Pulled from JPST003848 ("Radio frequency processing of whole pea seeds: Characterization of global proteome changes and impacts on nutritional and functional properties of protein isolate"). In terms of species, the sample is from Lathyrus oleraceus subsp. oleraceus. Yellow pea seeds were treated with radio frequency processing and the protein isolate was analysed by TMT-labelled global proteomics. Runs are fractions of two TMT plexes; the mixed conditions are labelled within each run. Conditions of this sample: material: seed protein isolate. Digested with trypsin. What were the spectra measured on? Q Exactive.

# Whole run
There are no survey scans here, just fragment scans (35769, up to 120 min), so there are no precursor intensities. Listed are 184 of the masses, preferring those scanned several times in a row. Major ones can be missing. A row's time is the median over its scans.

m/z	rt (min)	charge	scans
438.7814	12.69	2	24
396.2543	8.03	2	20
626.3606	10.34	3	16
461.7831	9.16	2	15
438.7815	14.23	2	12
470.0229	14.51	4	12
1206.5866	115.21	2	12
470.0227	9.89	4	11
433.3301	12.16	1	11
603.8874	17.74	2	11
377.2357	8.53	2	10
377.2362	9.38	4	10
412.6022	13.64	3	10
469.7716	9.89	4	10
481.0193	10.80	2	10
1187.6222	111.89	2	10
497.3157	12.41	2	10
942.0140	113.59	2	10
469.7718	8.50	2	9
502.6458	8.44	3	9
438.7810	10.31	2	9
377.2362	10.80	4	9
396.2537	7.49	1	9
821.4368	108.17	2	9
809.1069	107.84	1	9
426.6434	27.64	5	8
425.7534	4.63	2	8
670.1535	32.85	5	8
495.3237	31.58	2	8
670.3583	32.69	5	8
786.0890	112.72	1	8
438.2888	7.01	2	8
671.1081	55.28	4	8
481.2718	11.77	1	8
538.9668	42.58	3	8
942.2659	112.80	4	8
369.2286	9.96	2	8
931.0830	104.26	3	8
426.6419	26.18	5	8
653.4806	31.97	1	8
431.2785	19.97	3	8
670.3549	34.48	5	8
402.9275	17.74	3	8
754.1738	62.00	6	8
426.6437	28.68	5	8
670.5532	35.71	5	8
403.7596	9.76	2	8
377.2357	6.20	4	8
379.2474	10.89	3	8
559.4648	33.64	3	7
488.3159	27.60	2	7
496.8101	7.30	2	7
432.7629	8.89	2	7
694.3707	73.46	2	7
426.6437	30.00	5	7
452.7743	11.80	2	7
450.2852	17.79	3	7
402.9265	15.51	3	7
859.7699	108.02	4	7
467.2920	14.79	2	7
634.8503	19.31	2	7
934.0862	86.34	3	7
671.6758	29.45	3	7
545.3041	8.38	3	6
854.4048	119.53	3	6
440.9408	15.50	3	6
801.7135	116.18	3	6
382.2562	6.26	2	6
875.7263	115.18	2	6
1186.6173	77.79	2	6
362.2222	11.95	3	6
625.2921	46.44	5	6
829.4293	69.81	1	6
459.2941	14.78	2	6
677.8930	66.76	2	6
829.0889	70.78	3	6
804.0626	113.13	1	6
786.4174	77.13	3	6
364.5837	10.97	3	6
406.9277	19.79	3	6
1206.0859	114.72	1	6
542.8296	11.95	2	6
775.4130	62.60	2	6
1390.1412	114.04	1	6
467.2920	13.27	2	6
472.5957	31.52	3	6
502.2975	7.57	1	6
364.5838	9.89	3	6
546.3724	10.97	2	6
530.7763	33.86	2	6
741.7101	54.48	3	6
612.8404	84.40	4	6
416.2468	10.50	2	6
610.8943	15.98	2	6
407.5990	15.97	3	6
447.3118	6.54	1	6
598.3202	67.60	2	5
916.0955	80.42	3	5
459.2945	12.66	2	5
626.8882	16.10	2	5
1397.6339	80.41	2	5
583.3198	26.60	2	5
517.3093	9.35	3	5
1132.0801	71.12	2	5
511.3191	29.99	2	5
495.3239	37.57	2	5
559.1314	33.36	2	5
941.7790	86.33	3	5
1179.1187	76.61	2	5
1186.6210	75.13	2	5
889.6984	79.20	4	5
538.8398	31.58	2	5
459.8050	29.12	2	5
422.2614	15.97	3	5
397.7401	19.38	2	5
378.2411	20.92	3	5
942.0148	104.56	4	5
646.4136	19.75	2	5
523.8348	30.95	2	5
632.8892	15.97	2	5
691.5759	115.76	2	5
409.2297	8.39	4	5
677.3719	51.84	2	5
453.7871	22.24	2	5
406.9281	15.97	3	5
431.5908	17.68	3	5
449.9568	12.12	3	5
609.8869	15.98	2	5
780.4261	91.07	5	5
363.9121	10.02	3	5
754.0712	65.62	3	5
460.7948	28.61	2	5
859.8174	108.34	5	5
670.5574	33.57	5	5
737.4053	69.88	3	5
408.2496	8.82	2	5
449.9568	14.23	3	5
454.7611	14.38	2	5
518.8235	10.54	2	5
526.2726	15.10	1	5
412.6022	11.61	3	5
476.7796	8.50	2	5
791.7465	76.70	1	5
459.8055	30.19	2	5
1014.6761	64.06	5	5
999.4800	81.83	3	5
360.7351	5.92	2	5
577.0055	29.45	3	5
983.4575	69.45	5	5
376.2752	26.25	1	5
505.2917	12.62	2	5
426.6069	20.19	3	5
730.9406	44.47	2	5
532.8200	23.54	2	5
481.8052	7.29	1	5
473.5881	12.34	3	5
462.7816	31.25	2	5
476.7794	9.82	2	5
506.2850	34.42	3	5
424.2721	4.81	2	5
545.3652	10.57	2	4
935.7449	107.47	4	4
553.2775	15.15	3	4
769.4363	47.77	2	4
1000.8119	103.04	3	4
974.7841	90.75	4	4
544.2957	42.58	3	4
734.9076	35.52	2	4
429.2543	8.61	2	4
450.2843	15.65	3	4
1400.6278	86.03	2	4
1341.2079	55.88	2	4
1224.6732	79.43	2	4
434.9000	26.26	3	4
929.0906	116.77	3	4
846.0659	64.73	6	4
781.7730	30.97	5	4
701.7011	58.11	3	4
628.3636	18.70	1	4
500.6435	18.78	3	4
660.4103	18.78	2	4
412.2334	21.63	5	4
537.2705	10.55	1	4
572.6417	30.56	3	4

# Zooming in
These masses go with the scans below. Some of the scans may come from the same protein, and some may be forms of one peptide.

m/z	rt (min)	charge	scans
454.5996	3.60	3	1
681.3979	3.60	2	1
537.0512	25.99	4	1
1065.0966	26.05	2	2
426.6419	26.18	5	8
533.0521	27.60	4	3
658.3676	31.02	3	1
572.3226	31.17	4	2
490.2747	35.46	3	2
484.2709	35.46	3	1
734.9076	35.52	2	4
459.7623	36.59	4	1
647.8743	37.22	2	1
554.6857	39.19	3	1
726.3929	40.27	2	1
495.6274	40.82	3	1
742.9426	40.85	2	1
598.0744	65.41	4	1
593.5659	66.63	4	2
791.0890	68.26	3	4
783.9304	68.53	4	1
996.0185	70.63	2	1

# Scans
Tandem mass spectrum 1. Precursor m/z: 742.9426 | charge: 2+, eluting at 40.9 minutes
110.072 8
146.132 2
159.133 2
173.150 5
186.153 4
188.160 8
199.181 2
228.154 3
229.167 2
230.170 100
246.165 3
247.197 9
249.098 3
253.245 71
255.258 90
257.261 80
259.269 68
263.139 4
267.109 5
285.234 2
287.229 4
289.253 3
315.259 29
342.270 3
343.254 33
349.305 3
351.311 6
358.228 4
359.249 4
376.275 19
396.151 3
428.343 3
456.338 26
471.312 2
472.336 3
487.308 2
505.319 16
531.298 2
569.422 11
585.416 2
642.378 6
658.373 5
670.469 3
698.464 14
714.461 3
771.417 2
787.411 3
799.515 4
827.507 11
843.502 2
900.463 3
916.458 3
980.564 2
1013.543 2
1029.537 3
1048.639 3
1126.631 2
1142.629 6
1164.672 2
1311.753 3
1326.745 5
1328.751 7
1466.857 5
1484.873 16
Peak annotations: {"376.275": "y_1", "505.319": "y_2", "658.373": "y_3", "787.411": "y_4", "916.458": "y_5", "1029.537": "y_6", "1142.629": "y_7", "343.254": "b_1", "456.338": "b_2", "569.422": "b_3", "698.464": "b_4", "827.507": "b_5", "980.564": "b_6", "359.249": "y_1-17", "487.308": "y_2-18", "315.259": "a_1", "428.343": "a_2", "670.469": "a_4", "799.515": "a_5", "1484.873": "precursor", "110.072": "Imm-H", "230.170": "tag ion"}
Best match: [TMT6plex]-ILLEEH[Oxidation]EK[TMT6plex]
Match confidence: 75%
From: Cupin type-1 domain-containing protein (KIW84_050650, A0A9D5AEW2), if the peptide is right

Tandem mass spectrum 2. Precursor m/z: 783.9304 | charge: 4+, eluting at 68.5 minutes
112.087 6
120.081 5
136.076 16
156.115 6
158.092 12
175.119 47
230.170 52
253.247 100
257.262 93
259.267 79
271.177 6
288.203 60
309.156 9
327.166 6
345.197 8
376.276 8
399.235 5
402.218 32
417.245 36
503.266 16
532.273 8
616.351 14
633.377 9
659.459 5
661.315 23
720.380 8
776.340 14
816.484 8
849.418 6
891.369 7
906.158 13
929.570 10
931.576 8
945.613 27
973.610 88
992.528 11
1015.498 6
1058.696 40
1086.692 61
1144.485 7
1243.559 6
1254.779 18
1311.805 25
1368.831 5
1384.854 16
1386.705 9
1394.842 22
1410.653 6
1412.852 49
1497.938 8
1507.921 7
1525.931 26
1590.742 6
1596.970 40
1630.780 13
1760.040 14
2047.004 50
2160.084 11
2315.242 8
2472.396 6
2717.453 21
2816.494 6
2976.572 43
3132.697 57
Peak annotations: {"175.119": "y_1", "288.203": "y_2", "417.245": "y_3", "532.273": "y_4", "661.315": "y_5", "776.340": "y_6", "891.369": "y_7", "2047.004": "y_18", "2160.084": "y_19", "402.218": "b_2", "503.266": "b_3", "616.351": "b_4", "973.610": "b_5", "1086.692": "b_6", "1254.779": "b_8", "1311.805": "b_9", "1412.852": "b_10", "1525.931": "b_11", "1596.970": "b_12", "1760.040": "b_13", "2472.396": "b_19", "906.158": "b_21(3+)", "158.092": "y_1-17", "271.177": "y_2-17", "399.235": "y_3-18", "1144.485": "y_9-17", "1243.559": "y_10-17", "1590.742": "y_13-17", "1015.498": "y_18-17(2+)", "1394.842": "b_10-18", "1507.921": "b_11-18", "945.613": "a_5", "1058.696": "a_6", "1384.854": "a_10", "1497.938": "a_11", "3132.697": "precursor", "327.166": "internal PAGT", "112.087": "Imm-R-17", "136.076": "Imm-Y", "230.170": "tag ion"}
Best match: [TMT6plex]-GDTIK[TMT6plex]LPAGTIAYLVNRDDEDELR
Match confidence: 99%
From: Cupin type-1 domain-containing protein (KIW84_050650, A0A9D5AEW2)

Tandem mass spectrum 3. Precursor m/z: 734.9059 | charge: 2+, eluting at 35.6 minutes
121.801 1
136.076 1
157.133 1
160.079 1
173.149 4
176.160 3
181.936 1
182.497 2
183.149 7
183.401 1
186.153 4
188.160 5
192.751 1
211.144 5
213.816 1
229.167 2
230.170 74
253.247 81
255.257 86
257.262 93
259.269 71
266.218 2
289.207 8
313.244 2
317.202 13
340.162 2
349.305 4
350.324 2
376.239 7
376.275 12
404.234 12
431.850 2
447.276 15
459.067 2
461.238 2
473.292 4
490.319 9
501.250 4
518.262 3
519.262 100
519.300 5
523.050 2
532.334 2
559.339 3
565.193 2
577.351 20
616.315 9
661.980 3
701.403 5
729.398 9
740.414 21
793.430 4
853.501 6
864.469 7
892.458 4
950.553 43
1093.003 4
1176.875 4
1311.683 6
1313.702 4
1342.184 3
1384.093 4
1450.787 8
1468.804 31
Peak annotations: {"376.275": "y_1", "490.319": "y_2", "577.351": "y_3", "740.414": "y_4", "853.501": "y_5", "950.553": "y_6", "317.202": "b_1", "404.234": "b_2", "519.262": "b_3", "616.315": "b_4", "729.398": "b_5", "892.458": "b_6", "473.292": "y_2-17", "559.339": "y_3-18", "501.250": "b_3-18", "289.207": "a_1", "376.239": "a_2", "701.403": "a_5", "864.469": "a_6", "1468.804": "precursor", "461.238": "internal PIYS", "136.076": "Imm-Y", "230.170": "tag ion"}
Best match: [TMT6plex]-SSDPIYSNK[TMT6plex]
Match confidence: 99%
From: Cupin type-1 domain-containing protein (KIW84_050650, A0A9D5AEW2)

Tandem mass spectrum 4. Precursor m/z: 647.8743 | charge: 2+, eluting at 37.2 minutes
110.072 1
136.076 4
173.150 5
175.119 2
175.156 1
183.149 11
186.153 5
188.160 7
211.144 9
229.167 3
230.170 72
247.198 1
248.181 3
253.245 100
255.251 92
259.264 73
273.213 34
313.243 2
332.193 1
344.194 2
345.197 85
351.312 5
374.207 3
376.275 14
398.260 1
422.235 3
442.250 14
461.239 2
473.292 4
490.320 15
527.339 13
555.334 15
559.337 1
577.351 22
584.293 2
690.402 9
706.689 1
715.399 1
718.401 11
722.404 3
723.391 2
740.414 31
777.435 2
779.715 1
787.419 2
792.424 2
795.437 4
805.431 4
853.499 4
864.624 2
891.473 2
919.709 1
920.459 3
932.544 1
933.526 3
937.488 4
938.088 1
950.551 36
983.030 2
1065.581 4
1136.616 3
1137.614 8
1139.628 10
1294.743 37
Relative to scan 3, this peptide measures about 174.06 Da lighter. The peaks in common include scan 3's y_1, y_2, y_3, y_4, y_5 and y_6. Shifted by that mass: scan 3's b_3 to 345.197 (b_1 here), b_4 to 442.250 (b_2 here), b_5 to 555.334 (b_3 here), b_6 to 718.401 (b_4 here).
Peak annotations: {"376.275": "y_1", "490.320": "y_2", "577.351": "y_3", "740.414": "y_4", "853.499": "y_5", "950.551": "y_6", "345.197": "b_1", "442.250": "b_2", "555.334": "b_3", "718.401": "b_4", "805.431": "b_5", "473.292": "y_2-17", "559.337": "y_3-18", "722.404": "y_4-18", "723.391": "y_4-17", "932.544": "y_6-18", "933.526": "y_6-17", "787.419": "b_5-18", "527.339": "a_3", "690.402": "a_4", "777.435": "a_5", "1294.743": "precursor", "374.207": "internal PIY", "461.239": "internal PIYS", "136.076": "Imm-Y", "230.170": "tag ion"}
Best match: [TMT6plex]-DPIYSNK[TMT6plex]
Match confidence: 99%
From: Cupin type-1 domain-containing protein (KIW84_050650, A0A9D5AEW2)

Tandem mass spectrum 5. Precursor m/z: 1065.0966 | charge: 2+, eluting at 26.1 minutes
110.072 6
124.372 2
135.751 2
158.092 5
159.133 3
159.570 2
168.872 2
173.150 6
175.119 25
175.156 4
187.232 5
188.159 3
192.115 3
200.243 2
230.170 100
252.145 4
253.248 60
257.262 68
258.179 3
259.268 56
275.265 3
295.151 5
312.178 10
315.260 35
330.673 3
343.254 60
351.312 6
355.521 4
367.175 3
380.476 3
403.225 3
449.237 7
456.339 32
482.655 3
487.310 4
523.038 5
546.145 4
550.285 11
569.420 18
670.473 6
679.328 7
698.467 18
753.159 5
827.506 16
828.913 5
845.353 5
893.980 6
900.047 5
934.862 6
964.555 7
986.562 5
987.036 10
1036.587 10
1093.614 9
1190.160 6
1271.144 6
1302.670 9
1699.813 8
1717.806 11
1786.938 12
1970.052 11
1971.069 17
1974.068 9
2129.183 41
Peak annotations: {"175.119": "y_1", "312.178": "y_2", "449.237": "y_3", "550.285": "y_4", "679.328": "y_5", "1036.587": "y_6", "1786.938": "y_12", "893.980": "y_12(2+)", "343.254": "b_1", "456.339": "b_2", "569.420": "b_3", "698.467": "b_4", "827.506": "b_5", "1093.614": "b_7", "158.092": "y_1-17", "295.151": "y_2-17", "828.913": "y_11-17(2+)", "315.260": "a_1", "670.473": "a_4", "2129.183": "precursor", "110.072": "Imm-H", "230.170": "tag ion"}
Best match: [TMT6plex]-ILLEEHEK[TMT6plex]ETHHR
Match confidence: 99%
From: Cupin type-1 domain-containing protein (KIW84_050650, A0A9D5AEW2)

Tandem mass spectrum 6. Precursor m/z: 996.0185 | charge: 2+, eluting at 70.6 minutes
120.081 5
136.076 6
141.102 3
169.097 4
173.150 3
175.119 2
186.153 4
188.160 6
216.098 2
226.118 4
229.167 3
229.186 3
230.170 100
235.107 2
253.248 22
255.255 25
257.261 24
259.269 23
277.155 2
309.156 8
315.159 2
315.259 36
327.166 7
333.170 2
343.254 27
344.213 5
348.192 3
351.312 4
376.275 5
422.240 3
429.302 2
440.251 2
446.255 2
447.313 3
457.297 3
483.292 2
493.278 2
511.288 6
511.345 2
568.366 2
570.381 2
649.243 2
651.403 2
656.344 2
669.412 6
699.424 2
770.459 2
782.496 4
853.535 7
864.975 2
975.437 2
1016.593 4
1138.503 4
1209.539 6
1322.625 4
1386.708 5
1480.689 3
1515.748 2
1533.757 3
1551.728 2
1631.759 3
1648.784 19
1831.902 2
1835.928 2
Peak annotations: {"649.243": "y_5", "975.437": "y_8", "1138.503": "y_9", "1209.539": "y_10", "1322.625": "y_11", "1480.689": "y_13", "1551.728": "y_14", "1648.784": "y_15", "343.254": "b_1", "511.345": "b_3", "568.366": "b_4", "669.412": "b_5", "782.496": "b_6", "853.535": "b_7", "1016.593": "b_8", "864.975": "b_14(2+)", "1631.759": "y_15-17", "651.403": "b_5-18", "315.259": "a_1", "226.118": "internal PAG", "327.166": "internal PAGT", "348.192": "internal IAY", "440.251": "internal PAGTI", "511.288": "internal PAGTIA", "136.076": "Imm-Y", "230.170": "tag ion"}
Best match: [TMT6plex]-LPAGTIAYLVNRDDED
Match confidence: 99%
From: Cupin type-1 domain-containing protein (KIW84_050650, A0A9D5AEW2)

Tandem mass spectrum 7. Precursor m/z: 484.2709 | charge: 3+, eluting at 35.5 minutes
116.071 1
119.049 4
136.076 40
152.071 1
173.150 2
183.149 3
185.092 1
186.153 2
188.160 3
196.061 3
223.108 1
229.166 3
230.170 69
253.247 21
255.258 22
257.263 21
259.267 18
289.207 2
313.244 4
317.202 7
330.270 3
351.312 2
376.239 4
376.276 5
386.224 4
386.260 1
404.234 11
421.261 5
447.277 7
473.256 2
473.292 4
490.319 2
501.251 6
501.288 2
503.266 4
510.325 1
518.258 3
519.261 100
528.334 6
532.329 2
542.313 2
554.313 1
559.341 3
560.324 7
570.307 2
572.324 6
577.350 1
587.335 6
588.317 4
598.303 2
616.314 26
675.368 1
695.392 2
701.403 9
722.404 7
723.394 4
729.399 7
Peak annotations: -
Best match: none found

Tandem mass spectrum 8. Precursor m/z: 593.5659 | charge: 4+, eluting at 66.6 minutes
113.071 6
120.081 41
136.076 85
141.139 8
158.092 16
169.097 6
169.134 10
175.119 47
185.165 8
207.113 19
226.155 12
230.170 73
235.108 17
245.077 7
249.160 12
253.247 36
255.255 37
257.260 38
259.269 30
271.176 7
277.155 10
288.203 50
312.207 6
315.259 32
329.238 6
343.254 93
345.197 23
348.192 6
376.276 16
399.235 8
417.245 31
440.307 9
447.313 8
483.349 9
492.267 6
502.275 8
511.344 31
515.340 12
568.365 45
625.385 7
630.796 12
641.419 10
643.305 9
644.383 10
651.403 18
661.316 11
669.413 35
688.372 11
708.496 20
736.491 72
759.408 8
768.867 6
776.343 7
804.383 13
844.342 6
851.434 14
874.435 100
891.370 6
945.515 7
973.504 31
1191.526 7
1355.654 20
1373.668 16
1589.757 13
Peak annotations: {"175.119": "y_1", "288.203": "y_2", "417.245": "y_3", "661.316": "y_5", "776.343": "y_6", "891.370": "y_7", "630.796": "y_10(2+)", "1373.668": "y_11", "768.867": "y_12(2+)", "804.383": "y_13(2+)", "343.254": "b_1", "440.307": "b_2", "511.344": "b_3", "568.365": "b_4", "651.403": "b_5", "158.092": "y_1-17", "271.176": "y_2-17", "399.235": "y_3-18", "643.305": "y_5-18", "1355.654": "y_11-18", "1589.757": "y_13-18", "315.259": "a_1", "483.349": "a_3", "169.097": "internal PA", "207.113": "internal AY-28", "235.108": "internal AY", "245.077": "internal DE", "249.160": "internal YL-28", "277.155": "internal YL", "348.192": "internal IAY", "136.076": "Imm-Y", "230.170": "tag ion"}
Best match: [TMT6plex]-LPAGT[Dehydrated]IAYLVNRDDEDELR
Match confidence: 40%
From: Cupin type-1 domain-containing protein (KIW84_050650, A0A9D5AEW2), if the peptide is right

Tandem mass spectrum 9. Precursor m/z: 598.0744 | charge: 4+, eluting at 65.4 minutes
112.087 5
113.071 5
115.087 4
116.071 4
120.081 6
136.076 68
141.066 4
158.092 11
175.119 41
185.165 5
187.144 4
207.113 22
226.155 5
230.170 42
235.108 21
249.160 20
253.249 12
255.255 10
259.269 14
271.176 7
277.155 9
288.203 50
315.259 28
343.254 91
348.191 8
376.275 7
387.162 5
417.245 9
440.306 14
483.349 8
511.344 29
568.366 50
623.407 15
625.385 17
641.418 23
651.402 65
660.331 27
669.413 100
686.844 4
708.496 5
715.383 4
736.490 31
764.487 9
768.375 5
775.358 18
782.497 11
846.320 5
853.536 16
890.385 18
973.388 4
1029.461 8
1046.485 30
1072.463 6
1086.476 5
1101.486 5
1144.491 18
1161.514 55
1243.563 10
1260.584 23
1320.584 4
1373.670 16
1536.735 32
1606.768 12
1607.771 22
Peak annotations: {"175.119": "y_1", "288.203": "y_2", "417.245": "y_3", "660.331": "y_5", "775.358": "y_6", "890.385": "y_7", "1046.485": "y_8", "686.844": "y_11(2+)", "768.375": "y_12(2+)", "1606.768": "y_13", "343.254": "b_1", "440.306": "b_2", "511.344": "b_3", "568.366": "b_4", "669.413": "b_5", "782.497": "b_6", "853.536": "b_7", "158.092": "y_1-17", "271.176": "y_2-17", "1029.461": "y_8-17", "651.402": "b_5-18", "764.487": "b_6-18", "315.259": "a_1", "483.349": "a_3", "641.418": "a_5", "207.113": "internal AY-28", "235.108": "internal AY", "249.160": "internal YL-28", "277.155": "internal YL", "348.191": "internal IAY", "387.162": "internal RDD", "112.087": "Imm-R-17", "136.076": "Imm-Y", "230.170": "tag ion", "1607.771": "y_13 13C"}
Best match: [TMT6plex]-LPAGTIAYLVNRDDNEELR picked at isotope +1
Match confidence: 90%
From: Vicilin (P13918)

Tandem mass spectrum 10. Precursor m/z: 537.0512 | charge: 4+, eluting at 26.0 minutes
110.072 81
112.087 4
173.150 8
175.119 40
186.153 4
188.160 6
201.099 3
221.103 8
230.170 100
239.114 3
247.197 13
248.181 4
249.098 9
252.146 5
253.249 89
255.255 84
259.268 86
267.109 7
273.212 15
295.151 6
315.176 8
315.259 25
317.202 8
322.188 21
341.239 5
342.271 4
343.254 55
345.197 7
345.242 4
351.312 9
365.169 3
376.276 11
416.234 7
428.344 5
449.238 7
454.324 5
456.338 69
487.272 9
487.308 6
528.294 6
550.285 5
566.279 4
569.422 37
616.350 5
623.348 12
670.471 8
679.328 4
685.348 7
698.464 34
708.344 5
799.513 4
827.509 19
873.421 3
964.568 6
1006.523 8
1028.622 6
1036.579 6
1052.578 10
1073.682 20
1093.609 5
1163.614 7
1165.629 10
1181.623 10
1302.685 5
Peak annotations: {"175.119": "y_1", "449.238": "y_3", "550.285": "y_4", "679.328": "y_5", "1036.579": "y_6", "1165.629": "y_7", "343.254": "b_1", "456.338": "b_2", "569.422": "b_3", "698.464": "b_4", "827.509": "b_5", "295.151": "y_2-17", "315.259": "a_1", "428.344": "a_2", "670.471": "a_4", "799.513": "a_5", "616.350": "internal EK[TMT6plex]E", "110.072": "Imm-H", "112.087": "Imm-R-17", "230.170": "tag ion"}
Best match: [TMT6plex]-ILLEEH[Oxidation]EK[TMT6plex]ETHHR
Match confidence: 20%
Also possible: [TMT6plex]-ILLEEHEK[TMT6plex]ETH[Oxidation]HR, 15%
From: Cupin type-1 domain-containing protein (KIW84_050650, A0A9D5AEW2), if the peptide is right

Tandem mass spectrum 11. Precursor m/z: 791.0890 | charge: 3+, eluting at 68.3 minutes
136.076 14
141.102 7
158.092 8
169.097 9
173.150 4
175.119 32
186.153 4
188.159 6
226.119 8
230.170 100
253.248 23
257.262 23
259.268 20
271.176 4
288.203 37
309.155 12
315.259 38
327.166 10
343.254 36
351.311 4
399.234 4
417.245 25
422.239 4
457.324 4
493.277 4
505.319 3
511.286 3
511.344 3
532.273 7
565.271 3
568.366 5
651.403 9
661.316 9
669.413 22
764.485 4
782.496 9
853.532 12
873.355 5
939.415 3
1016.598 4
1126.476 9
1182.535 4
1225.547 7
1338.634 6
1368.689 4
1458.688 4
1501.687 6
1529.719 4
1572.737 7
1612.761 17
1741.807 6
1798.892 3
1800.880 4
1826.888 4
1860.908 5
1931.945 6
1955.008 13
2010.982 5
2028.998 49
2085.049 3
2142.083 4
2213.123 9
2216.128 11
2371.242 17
Peak annotations: {"175.119": "y_1", "288.203": "y_2", "417.245": "y_3", "532.273": "y_4", "661.316": "y_5", "873.355": "y_7", "1860.908": "y_16", "1931.945": "y_17", "2028.998": "y_18", "343.254": "b_1", "511.344": "b_3", "568.366": "b_4", "669.413": "b_5", "782.496": "b_6", "853.532": "b_7", "1016.598": "b_8", "1955.008": "b_16", "158.092": "y_1-17", "271.176": "y_2-17", "399.234": "y_3-18", "1126.476": "y_9-17", "1225.547": "y_10-17", "1338.634": "y_11-17", "1501.687": "y_12-17", "1572.737": "y_13-17", "2010.982": "y_18-18", "651.403": "b_5-18", "764.485": "b_6-18", "315.259": "a_1", "2371.242": "precursor", "141.102": "internal PA-28", "169.097": "internal PA", "226.119": "internal PAG", "327.166": "internal PAGT", "511.286": "internal PAGTIA", "136.076": "Imm-Y", "230.170": "tag ion"}
Best match: [TMT6plex]-LPAGTIAYLVNRD[Dehydrated]DEDELR
Match confidence: 45%
Also possible: [TMT6plex]-LPAGTIAYLVNRDD[Dehydrated]EDELR, 45%
From: Cupin type-1 domain-containing protein (KIW84_050650, A0A9D5AEW2)

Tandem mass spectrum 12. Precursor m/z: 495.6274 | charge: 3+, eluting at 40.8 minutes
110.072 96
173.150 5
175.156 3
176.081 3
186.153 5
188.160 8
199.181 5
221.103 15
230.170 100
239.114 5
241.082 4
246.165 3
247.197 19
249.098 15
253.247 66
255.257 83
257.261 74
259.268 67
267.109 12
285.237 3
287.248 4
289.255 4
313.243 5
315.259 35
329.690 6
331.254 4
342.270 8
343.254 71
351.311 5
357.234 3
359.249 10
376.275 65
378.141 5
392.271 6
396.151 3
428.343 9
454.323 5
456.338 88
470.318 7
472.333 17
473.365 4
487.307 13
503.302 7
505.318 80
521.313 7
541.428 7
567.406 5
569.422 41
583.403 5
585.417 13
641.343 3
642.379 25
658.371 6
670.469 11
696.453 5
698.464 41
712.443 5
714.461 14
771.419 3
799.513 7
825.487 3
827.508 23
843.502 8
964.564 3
Relative to scan 5, the neutral mass is about 644.32 Da lighter. Recurring here: that scan's b_1, b_2, b_3, b_4 and b_5.
Peak annotations: {"376.275": "y_1", "505.318": "y_2", "658.371": "y_3", "329.690": "y_3(2+)", "343.254": "b_1", "456.338": "b_2", "569.422": "b_3", "698.464": "b_4", "827.508": "b_5", "359.249": "y_1-17", "487.307": "y_2-18", "641.343": "y_3-17", "315.259": "a_1", "428.343": "a_2", "541.428": "a_3", "670.469": "a_4", "799.513": "a_5", "110.072": "Imm-H", "230.170": "tag ion"}
Best match: [TMT6plex]-ILLEEH[Oxidation]EK[TMT6plex]
Match confidence: 70%
From: Cupin type-1 domain-containing protein (KIW84_050650, A0A9D5AEW2), if the peptide is right

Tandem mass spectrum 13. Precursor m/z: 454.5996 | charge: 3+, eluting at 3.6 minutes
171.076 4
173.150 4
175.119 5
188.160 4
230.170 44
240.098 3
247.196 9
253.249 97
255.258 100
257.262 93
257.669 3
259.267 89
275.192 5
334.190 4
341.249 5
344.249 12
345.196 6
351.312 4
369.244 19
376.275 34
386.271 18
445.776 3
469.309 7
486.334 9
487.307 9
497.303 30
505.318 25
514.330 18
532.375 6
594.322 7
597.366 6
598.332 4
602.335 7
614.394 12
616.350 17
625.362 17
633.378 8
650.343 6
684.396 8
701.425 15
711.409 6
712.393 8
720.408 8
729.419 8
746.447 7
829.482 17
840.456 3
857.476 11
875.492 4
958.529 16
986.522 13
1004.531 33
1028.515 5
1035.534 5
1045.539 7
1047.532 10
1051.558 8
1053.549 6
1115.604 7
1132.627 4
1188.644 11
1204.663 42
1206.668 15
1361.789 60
Peak annotations: {"376.275": "y_1", "505.318": "y_2", "633.378": "y_3", "720.408": "y_4", "386.271": "b_1", "514.330": "b_2", "257.669": "b_2(2+)", "729.419": "b_4", "857.476": "b_5", "986.522": "b_6", "487.307": "y_2-18", "616.350": "y_3-17", "497.303": "b_2-17", "625.362": "b_3-17", "711.409": "b_4-18", "712.393": "b_4-17", "840.456": "b_5-17", "486.334": "a_2", "614.394": "a_3", "701.425": "a_4", "829.482": "a_5", "958.529": "a_6", "1361.789": "precursor", "230.170": "tag ion"}
Best match: [TMT6plex]-RQQSQEK[TMT6plex]
Match confidence: 90%
From: Cupin type-1 domain-containing protein (KIW84_050650, A0A9D5AEW2)

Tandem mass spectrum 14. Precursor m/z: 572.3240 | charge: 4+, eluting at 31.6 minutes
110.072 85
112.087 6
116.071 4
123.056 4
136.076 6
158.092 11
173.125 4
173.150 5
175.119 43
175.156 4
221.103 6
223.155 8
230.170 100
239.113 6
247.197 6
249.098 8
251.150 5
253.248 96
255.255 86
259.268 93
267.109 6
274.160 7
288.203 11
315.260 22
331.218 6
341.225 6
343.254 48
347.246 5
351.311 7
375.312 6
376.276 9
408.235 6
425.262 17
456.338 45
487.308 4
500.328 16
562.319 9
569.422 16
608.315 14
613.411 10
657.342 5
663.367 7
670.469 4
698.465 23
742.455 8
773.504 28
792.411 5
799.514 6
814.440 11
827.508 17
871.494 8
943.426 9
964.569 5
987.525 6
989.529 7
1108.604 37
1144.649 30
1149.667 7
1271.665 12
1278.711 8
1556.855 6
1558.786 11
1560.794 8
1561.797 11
Peak annotations: {"175.119": "y_1", "331.218": "y_2", "343.254": "b_1", "456.338": "b_2", "569.422": "b_3", "698.465": "b_4", "827.508": "b_5", "964.569": "b_6", "158.092": "y_1-17", "315.260": "a_1", "670.469": "a_4", "799.514": "a_5", "110.072": "Imm-H", "112.087": "Imm-R-17", "230.170": "tag ion"}
Best match: [TMT6plex]-ILLEEHEK[TMT6plex]ETHHRR picked at isotope +1
Match confidence: 90%
From: Cupin type-1 domain-containing protein (KIW84_050650, A0A9D5AEW2)

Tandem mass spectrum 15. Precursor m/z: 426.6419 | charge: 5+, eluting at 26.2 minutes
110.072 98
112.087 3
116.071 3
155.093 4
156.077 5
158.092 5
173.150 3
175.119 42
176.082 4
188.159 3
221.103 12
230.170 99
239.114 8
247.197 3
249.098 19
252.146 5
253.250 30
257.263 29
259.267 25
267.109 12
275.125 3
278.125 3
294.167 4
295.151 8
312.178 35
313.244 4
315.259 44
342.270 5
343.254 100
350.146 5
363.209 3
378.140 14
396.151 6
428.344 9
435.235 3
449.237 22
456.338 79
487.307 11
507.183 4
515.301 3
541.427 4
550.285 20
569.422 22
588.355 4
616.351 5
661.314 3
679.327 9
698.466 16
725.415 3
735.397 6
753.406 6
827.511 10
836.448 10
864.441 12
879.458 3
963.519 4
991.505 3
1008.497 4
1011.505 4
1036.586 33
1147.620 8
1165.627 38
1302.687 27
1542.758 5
The same neutral mass as scan 5, in a different charge state and at about the same time. Recurring here: scan 5's b_4, b_5, y_1, y_2, y_3, y_4, y_5 and y_6.
Peak annotations: {"175.119": "y_1", "312.178": "y_2", "449.237": "y_3", "550.285": "y_4", "679.327": "y_5", "1036.586": "y_6", "1165.627": "y_7", "1302.687": "y_8", "343.254": "b_1", "456.338": "b_2", "569.422": "b_3", "698.466": "b_4", "827.511": "b_5", "158.092": "y_1-17", "294.167": "y_2-18", "295.151": "y_2-17", "661.314": "y_5-18", "1147.620": "y_7-18", "1542.758": "y_10-18", "315.259": "a_1", "428.344": "a_2", "541.427": "a_3", "221.103": "internal TH-18", "239.114": "internal TH", "249.098": "internal EH-18", "267.109": "internal EH", "275.125": "internal HH", "378.140": "internal EEH-18", "396.151": "internal EEH", "487.307": "internal EK[TMT6plex]", "588.355": "internal K[TMT6plex]ET", "616.351": "internal EK[TMT6plex]E", "725.415": "internal K[TMT6plex]ETH", "753.406": "internal EHEK[TMT6plex]", "110.072": "Imm-H", "112.087": "Imm-R-17", "230.170": "tag ion"}
Best match: [TMT6plex]-ILLEEHEK[TMT6plex]ETHHR
Match confidence: 99%
From: Cupin type-1 domain-containing protein (KIW84_050650, A0A9D5AEW2)

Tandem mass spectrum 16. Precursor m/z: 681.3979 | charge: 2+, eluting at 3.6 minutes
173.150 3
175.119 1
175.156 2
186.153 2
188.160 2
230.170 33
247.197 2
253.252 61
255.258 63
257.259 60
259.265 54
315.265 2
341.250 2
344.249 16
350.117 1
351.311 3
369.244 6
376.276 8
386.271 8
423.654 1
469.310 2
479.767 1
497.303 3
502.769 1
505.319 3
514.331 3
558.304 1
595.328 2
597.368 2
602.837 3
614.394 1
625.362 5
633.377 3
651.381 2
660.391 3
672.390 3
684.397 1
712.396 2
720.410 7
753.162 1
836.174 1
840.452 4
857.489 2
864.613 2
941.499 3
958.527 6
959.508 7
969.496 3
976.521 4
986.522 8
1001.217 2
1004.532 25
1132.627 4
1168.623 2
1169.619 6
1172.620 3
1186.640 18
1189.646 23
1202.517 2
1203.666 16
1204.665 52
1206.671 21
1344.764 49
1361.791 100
Same neutral mass as scan 13, at another charge and at about the same time. The peaks in common include scan 13's b_1, b_2, b_6, y_1, y_2, y_3 and y_4.
Peak annotations: {"376.276": "y_1", "505.319": "y_2", "633.377": "y_3", "720.410": "y_4", "976.521": "y_6", "386.271": "b_1", "514.331": "b_2", "986.522": "b_6", "959.508": "y_6-17", "479.767": "y_6-18(2+)", "497.303": "b_2-17", "625.362": "b_3-17", "712.396": "b_4-17", "840.452": "b_5-17", "969.496": "b_6-17", "614.394": "a_3", "958.527": "a_6", "672.390": "precursor-18(2+)", "1361.791": "precursor", "230.170": "tag ion"}
Best match: [TMT6plex]-RQQSQEK[TMT6plex]
Match confidence: 90%
From: Cupin type-1 domain-containing protein (KIW84_050650, A0A9D5AEW2)

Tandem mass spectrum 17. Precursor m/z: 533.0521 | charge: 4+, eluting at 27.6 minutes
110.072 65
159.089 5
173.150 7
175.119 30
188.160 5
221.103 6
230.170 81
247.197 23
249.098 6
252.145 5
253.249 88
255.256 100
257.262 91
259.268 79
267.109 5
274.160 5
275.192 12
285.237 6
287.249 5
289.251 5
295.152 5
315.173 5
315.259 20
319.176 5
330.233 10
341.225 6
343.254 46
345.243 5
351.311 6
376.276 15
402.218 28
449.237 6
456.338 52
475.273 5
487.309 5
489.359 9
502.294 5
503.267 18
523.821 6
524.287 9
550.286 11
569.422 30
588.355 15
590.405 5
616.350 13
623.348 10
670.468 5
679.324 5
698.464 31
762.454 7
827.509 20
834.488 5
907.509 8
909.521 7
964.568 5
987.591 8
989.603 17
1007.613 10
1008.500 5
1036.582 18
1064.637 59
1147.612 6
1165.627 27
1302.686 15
Same neutral mass as scan 5, at another charge, but 2 min later. The peaks in common include that scan's b_3, b_4, b_5, y_1, y_3, y_4, y_5 and y_6.
Peak annotations: {"175.119": "y_1", "449.237": "y_3", "550.286": "y_4", "679.324": "y_5", "1036.582": "y_6", "1165.627": "y_7", "1302.686": "y_8", "343.254": "b_1", "456.338": "b_2", "569.422": "b_3", "698.464": "b_4", "827.509": "b_5", "964.568": "b_6", "909.521": "b_11(2+)", "295.152": "y_2-17", "1147.612": "y_7-18", "315.259": "a_1", "670.468": "a_4", "588.355": "internal K[TMT6plex]ET", "616.350": "internal EK[TMT6plex]E", "110.072": "Imm-H", "230.170": "tag ion"}
Best match: [TMT6plex]-ILLEEHEK[TMT6plex]ETHHR
Match confidence: 99%
From: Cupin type-1 domain-containing protein (KIW84_050650, A0A9D5AEW2)

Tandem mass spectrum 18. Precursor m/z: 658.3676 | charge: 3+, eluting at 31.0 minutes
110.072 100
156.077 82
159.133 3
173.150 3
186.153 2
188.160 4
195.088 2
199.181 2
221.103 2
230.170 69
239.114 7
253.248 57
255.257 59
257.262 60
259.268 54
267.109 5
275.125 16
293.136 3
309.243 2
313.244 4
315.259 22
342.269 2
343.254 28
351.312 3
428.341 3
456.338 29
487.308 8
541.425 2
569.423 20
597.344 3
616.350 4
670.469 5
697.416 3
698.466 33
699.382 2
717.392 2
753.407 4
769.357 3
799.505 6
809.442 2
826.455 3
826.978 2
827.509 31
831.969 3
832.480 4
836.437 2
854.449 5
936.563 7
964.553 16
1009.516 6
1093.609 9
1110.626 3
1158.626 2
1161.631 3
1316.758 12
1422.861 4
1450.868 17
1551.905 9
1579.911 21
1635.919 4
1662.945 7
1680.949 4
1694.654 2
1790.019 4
Relative to scan 15, this peptide measures about 156.09 Da lighter. Shared peaks include scan 15's b_1, b_2, b_3, b_4 and b_5. Moved by the same mass: scan 15's y_3 to 293.136 (y_2 here).
Peak annotations: {"156.077": "y_1", "293.136": "y_2", "343.254": "b_1", "456.338": "b_2", "569.423": "b_3", "698.466": "b_4", "827.509": "b_5", "1093.609": "b_7", "1450.868": "b_8", "1579.911": "b_9", "1680.949": "b_10", "275.125": "y_2-18", "1662.945": "b_10-18", "315.259": "a_1", "428.341": "a_2", "541.425": "a_3", "670.469": "a_4", "1551.905": "a_9", "221.103": "internal TH-18", "239.114": "internal TH", "267.109": "internal EH", "487.308": "internal EK[TMT6plex]", "616.350": "internal EK[TMT6plex]E", "753.407": "internal EHEK[TMT6plex]", "110.072": "Imm-H", "230.170": "tag ion"}
Best match: [TMT6plex]-ILLEEHEK[TMT6plex]ETHH
Match confidence: 99%
From: Cupin type-1 domain-containing protein (KIW84_050650, A0A9D5AEW2)

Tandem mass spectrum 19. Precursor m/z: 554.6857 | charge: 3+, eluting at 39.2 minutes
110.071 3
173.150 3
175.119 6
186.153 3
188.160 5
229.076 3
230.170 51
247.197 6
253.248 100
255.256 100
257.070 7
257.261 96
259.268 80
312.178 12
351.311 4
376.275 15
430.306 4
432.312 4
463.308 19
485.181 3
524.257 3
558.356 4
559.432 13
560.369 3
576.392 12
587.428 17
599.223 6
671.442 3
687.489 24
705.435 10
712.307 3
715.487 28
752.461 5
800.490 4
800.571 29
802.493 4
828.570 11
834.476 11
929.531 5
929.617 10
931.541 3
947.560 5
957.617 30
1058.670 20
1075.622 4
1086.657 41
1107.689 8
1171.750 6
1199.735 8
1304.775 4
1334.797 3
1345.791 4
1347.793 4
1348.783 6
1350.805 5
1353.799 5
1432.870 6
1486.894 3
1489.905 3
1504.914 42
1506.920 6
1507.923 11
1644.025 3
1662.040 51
Peak annotations: {"376.275": "y_1", "463.308": "y_2", "576.392": "y_3", "705.435": "y_4", "834.476": "y_5", "947.560": "y_6", "1075.622": "y_7", "587.428": "b_1", "715.487": "b_2", "828.570": "b_3", "957.617": "b_4", "1086.657": "b_5", "1199.735": "b_6", "559.432": "a_1", "687.489": "a_2", "800.571": "a_3", "929.617": "a_4", "1171.750": "a_6", "1662.040": "precursor", "230.170": "tag ion"}
Best match: [TMT6plex]-K[TMT6plex]QIEELSK[TMT6plex]
Match confidence: 99%
From: Cupin type-1 domain-containing protein (KIW84_050650, A0A9D5AEW2)

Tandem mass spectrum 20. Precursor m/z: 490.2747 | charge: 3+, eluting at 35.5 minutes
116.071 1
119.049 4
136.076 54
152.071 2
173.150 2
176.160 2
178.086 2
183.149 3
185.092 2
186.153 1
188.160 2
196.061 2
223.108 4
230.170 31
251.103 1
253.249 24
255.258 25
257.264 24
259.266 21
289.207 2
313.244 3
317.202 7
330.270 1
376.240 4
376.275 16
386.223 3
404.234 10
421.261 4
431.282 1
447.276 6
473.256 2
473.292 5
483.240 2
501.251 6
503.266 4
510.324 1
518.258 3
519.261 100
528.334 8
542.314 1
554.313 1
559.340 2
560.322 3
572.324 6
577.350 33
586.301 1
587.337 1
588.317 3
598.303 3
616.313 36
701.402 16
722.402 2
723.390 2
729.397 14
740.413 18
Same neutral mass as scan 3, at another charge and at about the same time. Recurring here: scan 3's b_1, b_2, b_3, b_4, b_5, y_1, y_3 and y_4.
Peak annotations: {"376.275": "y_1", "577.350": "y_3", "740.413": "y_4", "317.202": "b_1", "404.234": "b_2", "519.261": "b_3", "616.313": "b_4", "729.397": "b_5", "473.292": "y_2-17", "559.340": "y_3-18", "560.322": "y_3-17", "722.402": "y_4-18", "723.390": "y_4-17", "386.223": "b_2-18", "501.251": "b_3-18", "598.303": "b_4-18", "289.207": "a_1", "376.240": "a_2", "588.317": "a_4", "701.402": "a_5", "223.108": "internal YS-28", "251.103": "internal YS", "136.076": "Imm-Y", "230.170": "tag ion"}
Best match: [TMT6plex]-SSDPIYSNK[TMT6plex]
Match confidence: 99%
From: Cupin type-1 domain-containing protein (KIW84_050650, A0A9D5AEW2)

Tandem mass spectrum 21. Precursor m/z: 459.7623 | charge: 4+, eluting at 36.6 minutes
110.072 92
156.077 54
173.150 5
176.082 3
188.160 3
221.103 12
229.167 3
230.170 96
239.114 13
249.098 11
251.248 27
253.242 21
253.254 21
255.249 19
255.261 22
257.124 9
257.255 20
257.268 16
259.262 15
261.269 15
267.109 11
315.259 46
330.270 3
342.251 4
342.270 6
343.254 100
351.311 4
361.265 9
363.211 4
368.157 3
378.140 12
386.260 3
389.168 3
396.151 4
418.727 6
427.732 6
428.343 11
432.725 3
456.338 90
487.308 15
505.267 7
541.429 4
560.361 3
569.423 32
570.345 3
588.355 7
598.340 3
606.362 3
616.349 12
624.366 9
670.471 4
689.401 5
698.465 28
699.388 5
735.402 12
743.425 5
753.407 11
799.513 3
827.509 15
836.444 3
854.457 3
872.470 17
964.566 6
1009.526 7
Relative to scan 18, this peptide measures about 137.06 Da lighter. The peaks in common include scan 18's b_1, b_2, b_3, b_4, b_5 and y_1.
Peak annotations: {"156.077": "y_1", "257.124": "y_2", "743.425": "y_4", "872.470": "y_5", "1009.526": "y_6", "505.267": "y_6(2+)", "343.254": "b_1", "456.338": "b_2", "569.423": "b_3", "698.465": "b_4", "827.509": "b_5", "964.566": "b_6", "239.114": "y_2-18", "368.157": "y_3-18", "363.211": "y_4-18(2+)", "854.457": "y_5-18", "427.732": "y_5-18(2+)", "315.259": "a_1", "428.343": "a_2", "541.429": "a_3", "670.471": "a_4", "799.513": "a_5", "249.098": "internal EH-18", "267.109": "internal EH", "378.140": "internal EEH-18", "396.151": "internal EEH", "487.308": "internal EK[TMT6plex]", "570.345": "internal K[TMT6plex]ET-18", "588.355": "internal K[TMT6plex]ET", "598.340": "internal EK[TMT6plex]E-18", "616.349": "internal EK[TMT6plex]E", "624.366": "internal HEK[TMT6plex]", "753.407": "internal EHEK[TMT6plex]", "110.072": "Imm-H", "230.170": "tag ion"}
Best match: [TMT6plex]-ILLEEHEK[TMT6plex]ETH
Match confidence: 99%
From: Cupin type-1 domain-containing protein (KIW84_050650, A0A9D5AEW2)

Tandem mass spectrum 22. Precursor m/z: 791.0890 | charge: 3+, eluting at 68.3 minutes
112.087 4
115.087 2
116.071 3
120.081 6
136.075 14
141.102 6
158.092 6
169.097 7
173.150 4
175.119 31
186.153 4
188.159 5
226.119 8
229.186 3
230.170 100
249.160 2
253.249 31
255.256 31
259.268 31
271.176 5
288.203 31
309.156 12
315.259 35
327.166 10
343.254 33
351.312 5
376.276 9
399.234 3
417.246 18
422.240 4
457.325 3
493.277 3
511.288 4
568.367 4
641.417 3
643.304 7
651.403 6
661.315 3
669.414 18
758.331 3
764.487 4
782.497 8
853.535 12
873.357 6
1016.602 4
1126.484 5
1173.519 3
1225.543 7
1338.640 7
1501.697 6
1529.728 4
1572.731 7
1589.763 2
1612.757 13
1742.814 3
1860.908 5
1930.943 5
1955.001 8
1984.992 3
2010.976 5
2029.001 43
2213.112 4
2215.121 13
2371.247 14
Relative to scan 6, this peptide measures about 380.22 Da heavier. The peaks in common include that scan's b_1, b_4, b_5, b_6, b_7 and b_8. Moved by the same mass: scan 6's y_10 to 1589.763 (y_13 here), y_13 to 1860.908 (y_16 here), y_15 to 2029.001 (y_18 here).
Peak annotations: {"175.119": "y_1", "288.203": "y_2", "417.246": "y_3", "661.315": "y_5", "758.331": "y_6", "873.357": "y_7", "1589.763": "y_13", "1860.908": "y_16", "2029.001": "y_18", "343.254": "b_1", "568.367": "b_4", "669.414": "b_5", "782.497": "b_6", "853.535": "b_7", "1016.602": "b_8", "1955.001": "b_16", "158.092": "y_1-17", "271.176": "y_2-17", "399.234": "y_3-18", "643.304": "y_5-18", "1126.484": "y_9-17", "1225.543": "y_10-17", "1338.640": "y_11-17", "1501.697": "y_12-17", "1572.731": "y_13-17", "2010.976": "y_18-18", "651.403": "b_5-18", "764.487": "b_6-18", "315.259": "a_1", "641.417": "a_5", "2371.247": "precursor", "141.102": "internal PA-28", "169.097": "internal PA", "226.119": "internal PAG", "327.166": "internal PAGT", "511.288": "internal PAGTIA", "112.087": "Imm-R-17", "136.075": "Imm-Y", "230.170": "tag ion"}
Best match: [TMT6plex]-LPAGTIAYLVNRDD[Dehydrated]EDELR
Match confidence: 60%
Also possible: [TMT6plex]-LPAGTIAYLVNRD[Dehydrated]DEDELR, 15%; [TMT6plex]-LPAGTIAYLVNRDDED[Dehydrated]ELR, 10%
From: Cupin type-1 domain-containing protein (KIW84_050650, A0A9D5AEW2)

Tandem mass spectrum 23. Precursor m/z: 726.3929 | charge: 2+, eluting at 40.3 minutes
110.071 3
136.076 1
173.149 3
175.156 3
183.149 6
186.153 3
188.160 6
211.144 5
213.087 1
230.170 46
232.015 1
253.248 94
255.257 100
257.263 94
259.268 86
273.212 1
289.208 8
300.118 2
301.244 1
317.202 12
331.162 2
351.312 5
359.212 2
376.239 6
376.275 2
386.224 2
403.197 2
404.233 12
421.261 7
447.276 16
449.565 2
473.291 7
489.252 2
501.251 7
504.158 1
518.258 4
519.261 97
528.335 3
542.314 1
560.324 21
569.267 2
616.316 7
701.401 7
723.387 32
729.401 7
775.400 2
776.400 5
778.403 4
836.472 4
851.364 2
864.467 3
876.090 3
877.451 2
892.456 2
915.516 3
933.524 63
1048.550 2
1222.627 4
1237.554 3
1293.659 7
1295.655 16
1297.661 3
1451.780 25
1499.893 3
Compared with scan 3, the neutral mass is about 17.03 Da lighter. Shared peaks include scan 3's b_1, b_2, b_3, b_4, b_5, b_6 and y_1. Shifted by that mass: that scan's y_2 to 473.291, y_3 to 560.324, y_4 to 723.387, y_5 to 836.472, y_6 to 933.524.
Peak annotations: {"376.275": "y_1", "473.291": "y_2", "560.324": "y_3", "723.387": "y_4", "836.472": "y_5", "933.524": "y_6", "1048.550": "y_7", "317.202": "b_1", "404.233": "b_2", "519.261": "b_3", "616.316": "b_4", "729.401": "b_5", "892.456": "b_6", "542.314": "y_3-18", "915.516": "y_6-18", "386.224": "b_2-18", "501.251": "b_3-18", "289.208": "a_1", "376.239": "a_2", "701.401": "a_5", "864.467": "a_6", "1451.780": "precursor", "300.118": "internal SDP", "136.076": "Imm-Y", "230.170": "tag ion"}
Best match: [TMT6plex]-SSDPIYSN[Ammonia-loss]K[TMT6plex]
Match confidence: 75%
From: Cupin type-1 domain-containing protein (KIW84_050650, A0A9D5AEW2), if the peptide is right

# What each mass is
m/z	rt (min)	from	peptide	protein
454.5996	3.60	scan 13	[TMT6plex]-RQQSQEK[TMT6plex]	Cupin type-1 domain-containing protein (A0A9D5AEW2)
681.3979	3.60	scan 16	[TMT6plex]-RQQSQEK[TMT6plex]	Cupin type-1 domain-containing protein (A0A9D5AEW2)
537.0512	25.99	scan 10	[TMT6plex]-ILLEEH[Oxidation]EK[TMT6plex]ETHHR (only a guess)	Cupin type-1 domain-containing protein (A0A9D5AEW2), if the peptide is right
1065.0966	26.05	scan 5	[TMT6plex]-ILLEEHEK[TMT6plex]ETHHR	Cupin type-1 domain-containing protein (A0A9D5AEW2)
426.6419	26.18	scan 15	[TMT6plex]-ILLEEHEK[TMT6plex]ETHHR	Cupin type-1 domain-containing protein (A0A9D5AEW2)
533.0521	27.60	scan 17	[TMT6plex]-ILLEEHEK[TMT6plex]ETHHR	Cupin type-1 domain-containing protein (A0A9D5AEW2)
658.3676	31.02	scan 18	[TMT6plex]-ILLEEHEK[TMT6plex]ETHH	Cupin type-1 domain-containing protein (A0A9D5AEW2)
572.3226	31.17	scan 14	[TMT6plex]-ILLEEHEK[TMT6plex]ETHHRR picked at isotope +1	Cupin type-1 domain-containing protein (A0A9D5AEW2)
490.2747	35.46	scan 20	[TMT6plex]-SSDPIYSNK[TMT6plex]	Cupin type-1 domain-containing protein (A0A9D5AEW2)
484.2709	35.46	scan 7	unassigned	-
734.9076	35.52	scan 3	[TMT6plex]-SSDPIYSNK[TMT6plex]	Cupin type-1 domain-containing protein (A0A9D5AEW2)
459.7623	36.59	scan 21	[TMT6plex]-ILLEEHEK[TMT6plex]ETH	Cupin type-1 domain-containing protein (A0A9D5AEW2)
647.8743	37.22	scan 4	[TMT6plex]-DPIYSNK[TMT6plex]	Cupin type-1 domain-containing protein (A0A9D5AEW2)
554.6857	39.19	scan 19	[TMT6plex]-K[TMT6plex]QIEELSK[TMT6plex]	Cupin type-1 domain-containing protein (A0A9D5AEW2)
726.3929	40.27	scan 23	[TMT6plex]-SSDPIYSN[Ammonia-loss]K[TMT6plex] (uncertain)	Cupin type-1 domain-containing protein (A0A9D5AEW2), if the peptide is right
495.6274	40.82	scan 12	[TMT6plex]-ILLEEH[Oxidation]EK[TMT6plex] (uncertain)	Cupin type-1 domain-containing protein (A0A9D5AEW2), if the peptide is right
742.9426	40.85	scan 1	[TMT6plex]-ILLEEH[Oxidation]EK[TMT6plex] (uncertain)	Cupin type-1 domain-containing protein (A0A9D5AEW2), if the peptide is right
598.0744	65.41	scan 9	[TMT6plex]-LPAGTIAYLVNRDDNEELR picked at isotope +1	Vicilin (P13918)
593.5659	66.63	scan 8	[TMT6plex]-LPAGT[Dehydrated]IAYLVNRDDEDELR (only a guess)	Cupin type-1 domain-containing protein (A0A9D5AEW2), if the peptide is right
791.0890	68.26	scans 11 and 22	[TMT6plex]-LPAGTIAYLVNRDD[Dehydrated]EDELR (site uncertain)	Cupin type-1 domain-containing protein (A0A9D5AEW2)
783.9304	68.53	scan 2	[TMT6plex]-GDTIK[TMT6plex]LPAGTIAYLVNRDDEDELR	Cupin type-1 domain-containing protein (A0A9D5AEW2)
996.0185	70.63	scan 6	[TMT6plex]-LPAGTIAYLVNRDDED	Cupin type-1 domain-containing protein (A0A9D5AEW2)

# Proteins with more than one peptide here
- Scans 2, 3, 4, 5, 6, 11, 13, 14, 15, 16, 17, 18, 19, 20, 21 and 22: 11 peptides of Cupin type-1 domain-containing protein (KIW84_050650, A0A9D5AEW2). These scans cover residues 122-145, 196-209, 215-221, 230-237 and 258-266 of its 463 residues. Scans 1, 8, 10, 12 and 23 may belong here too.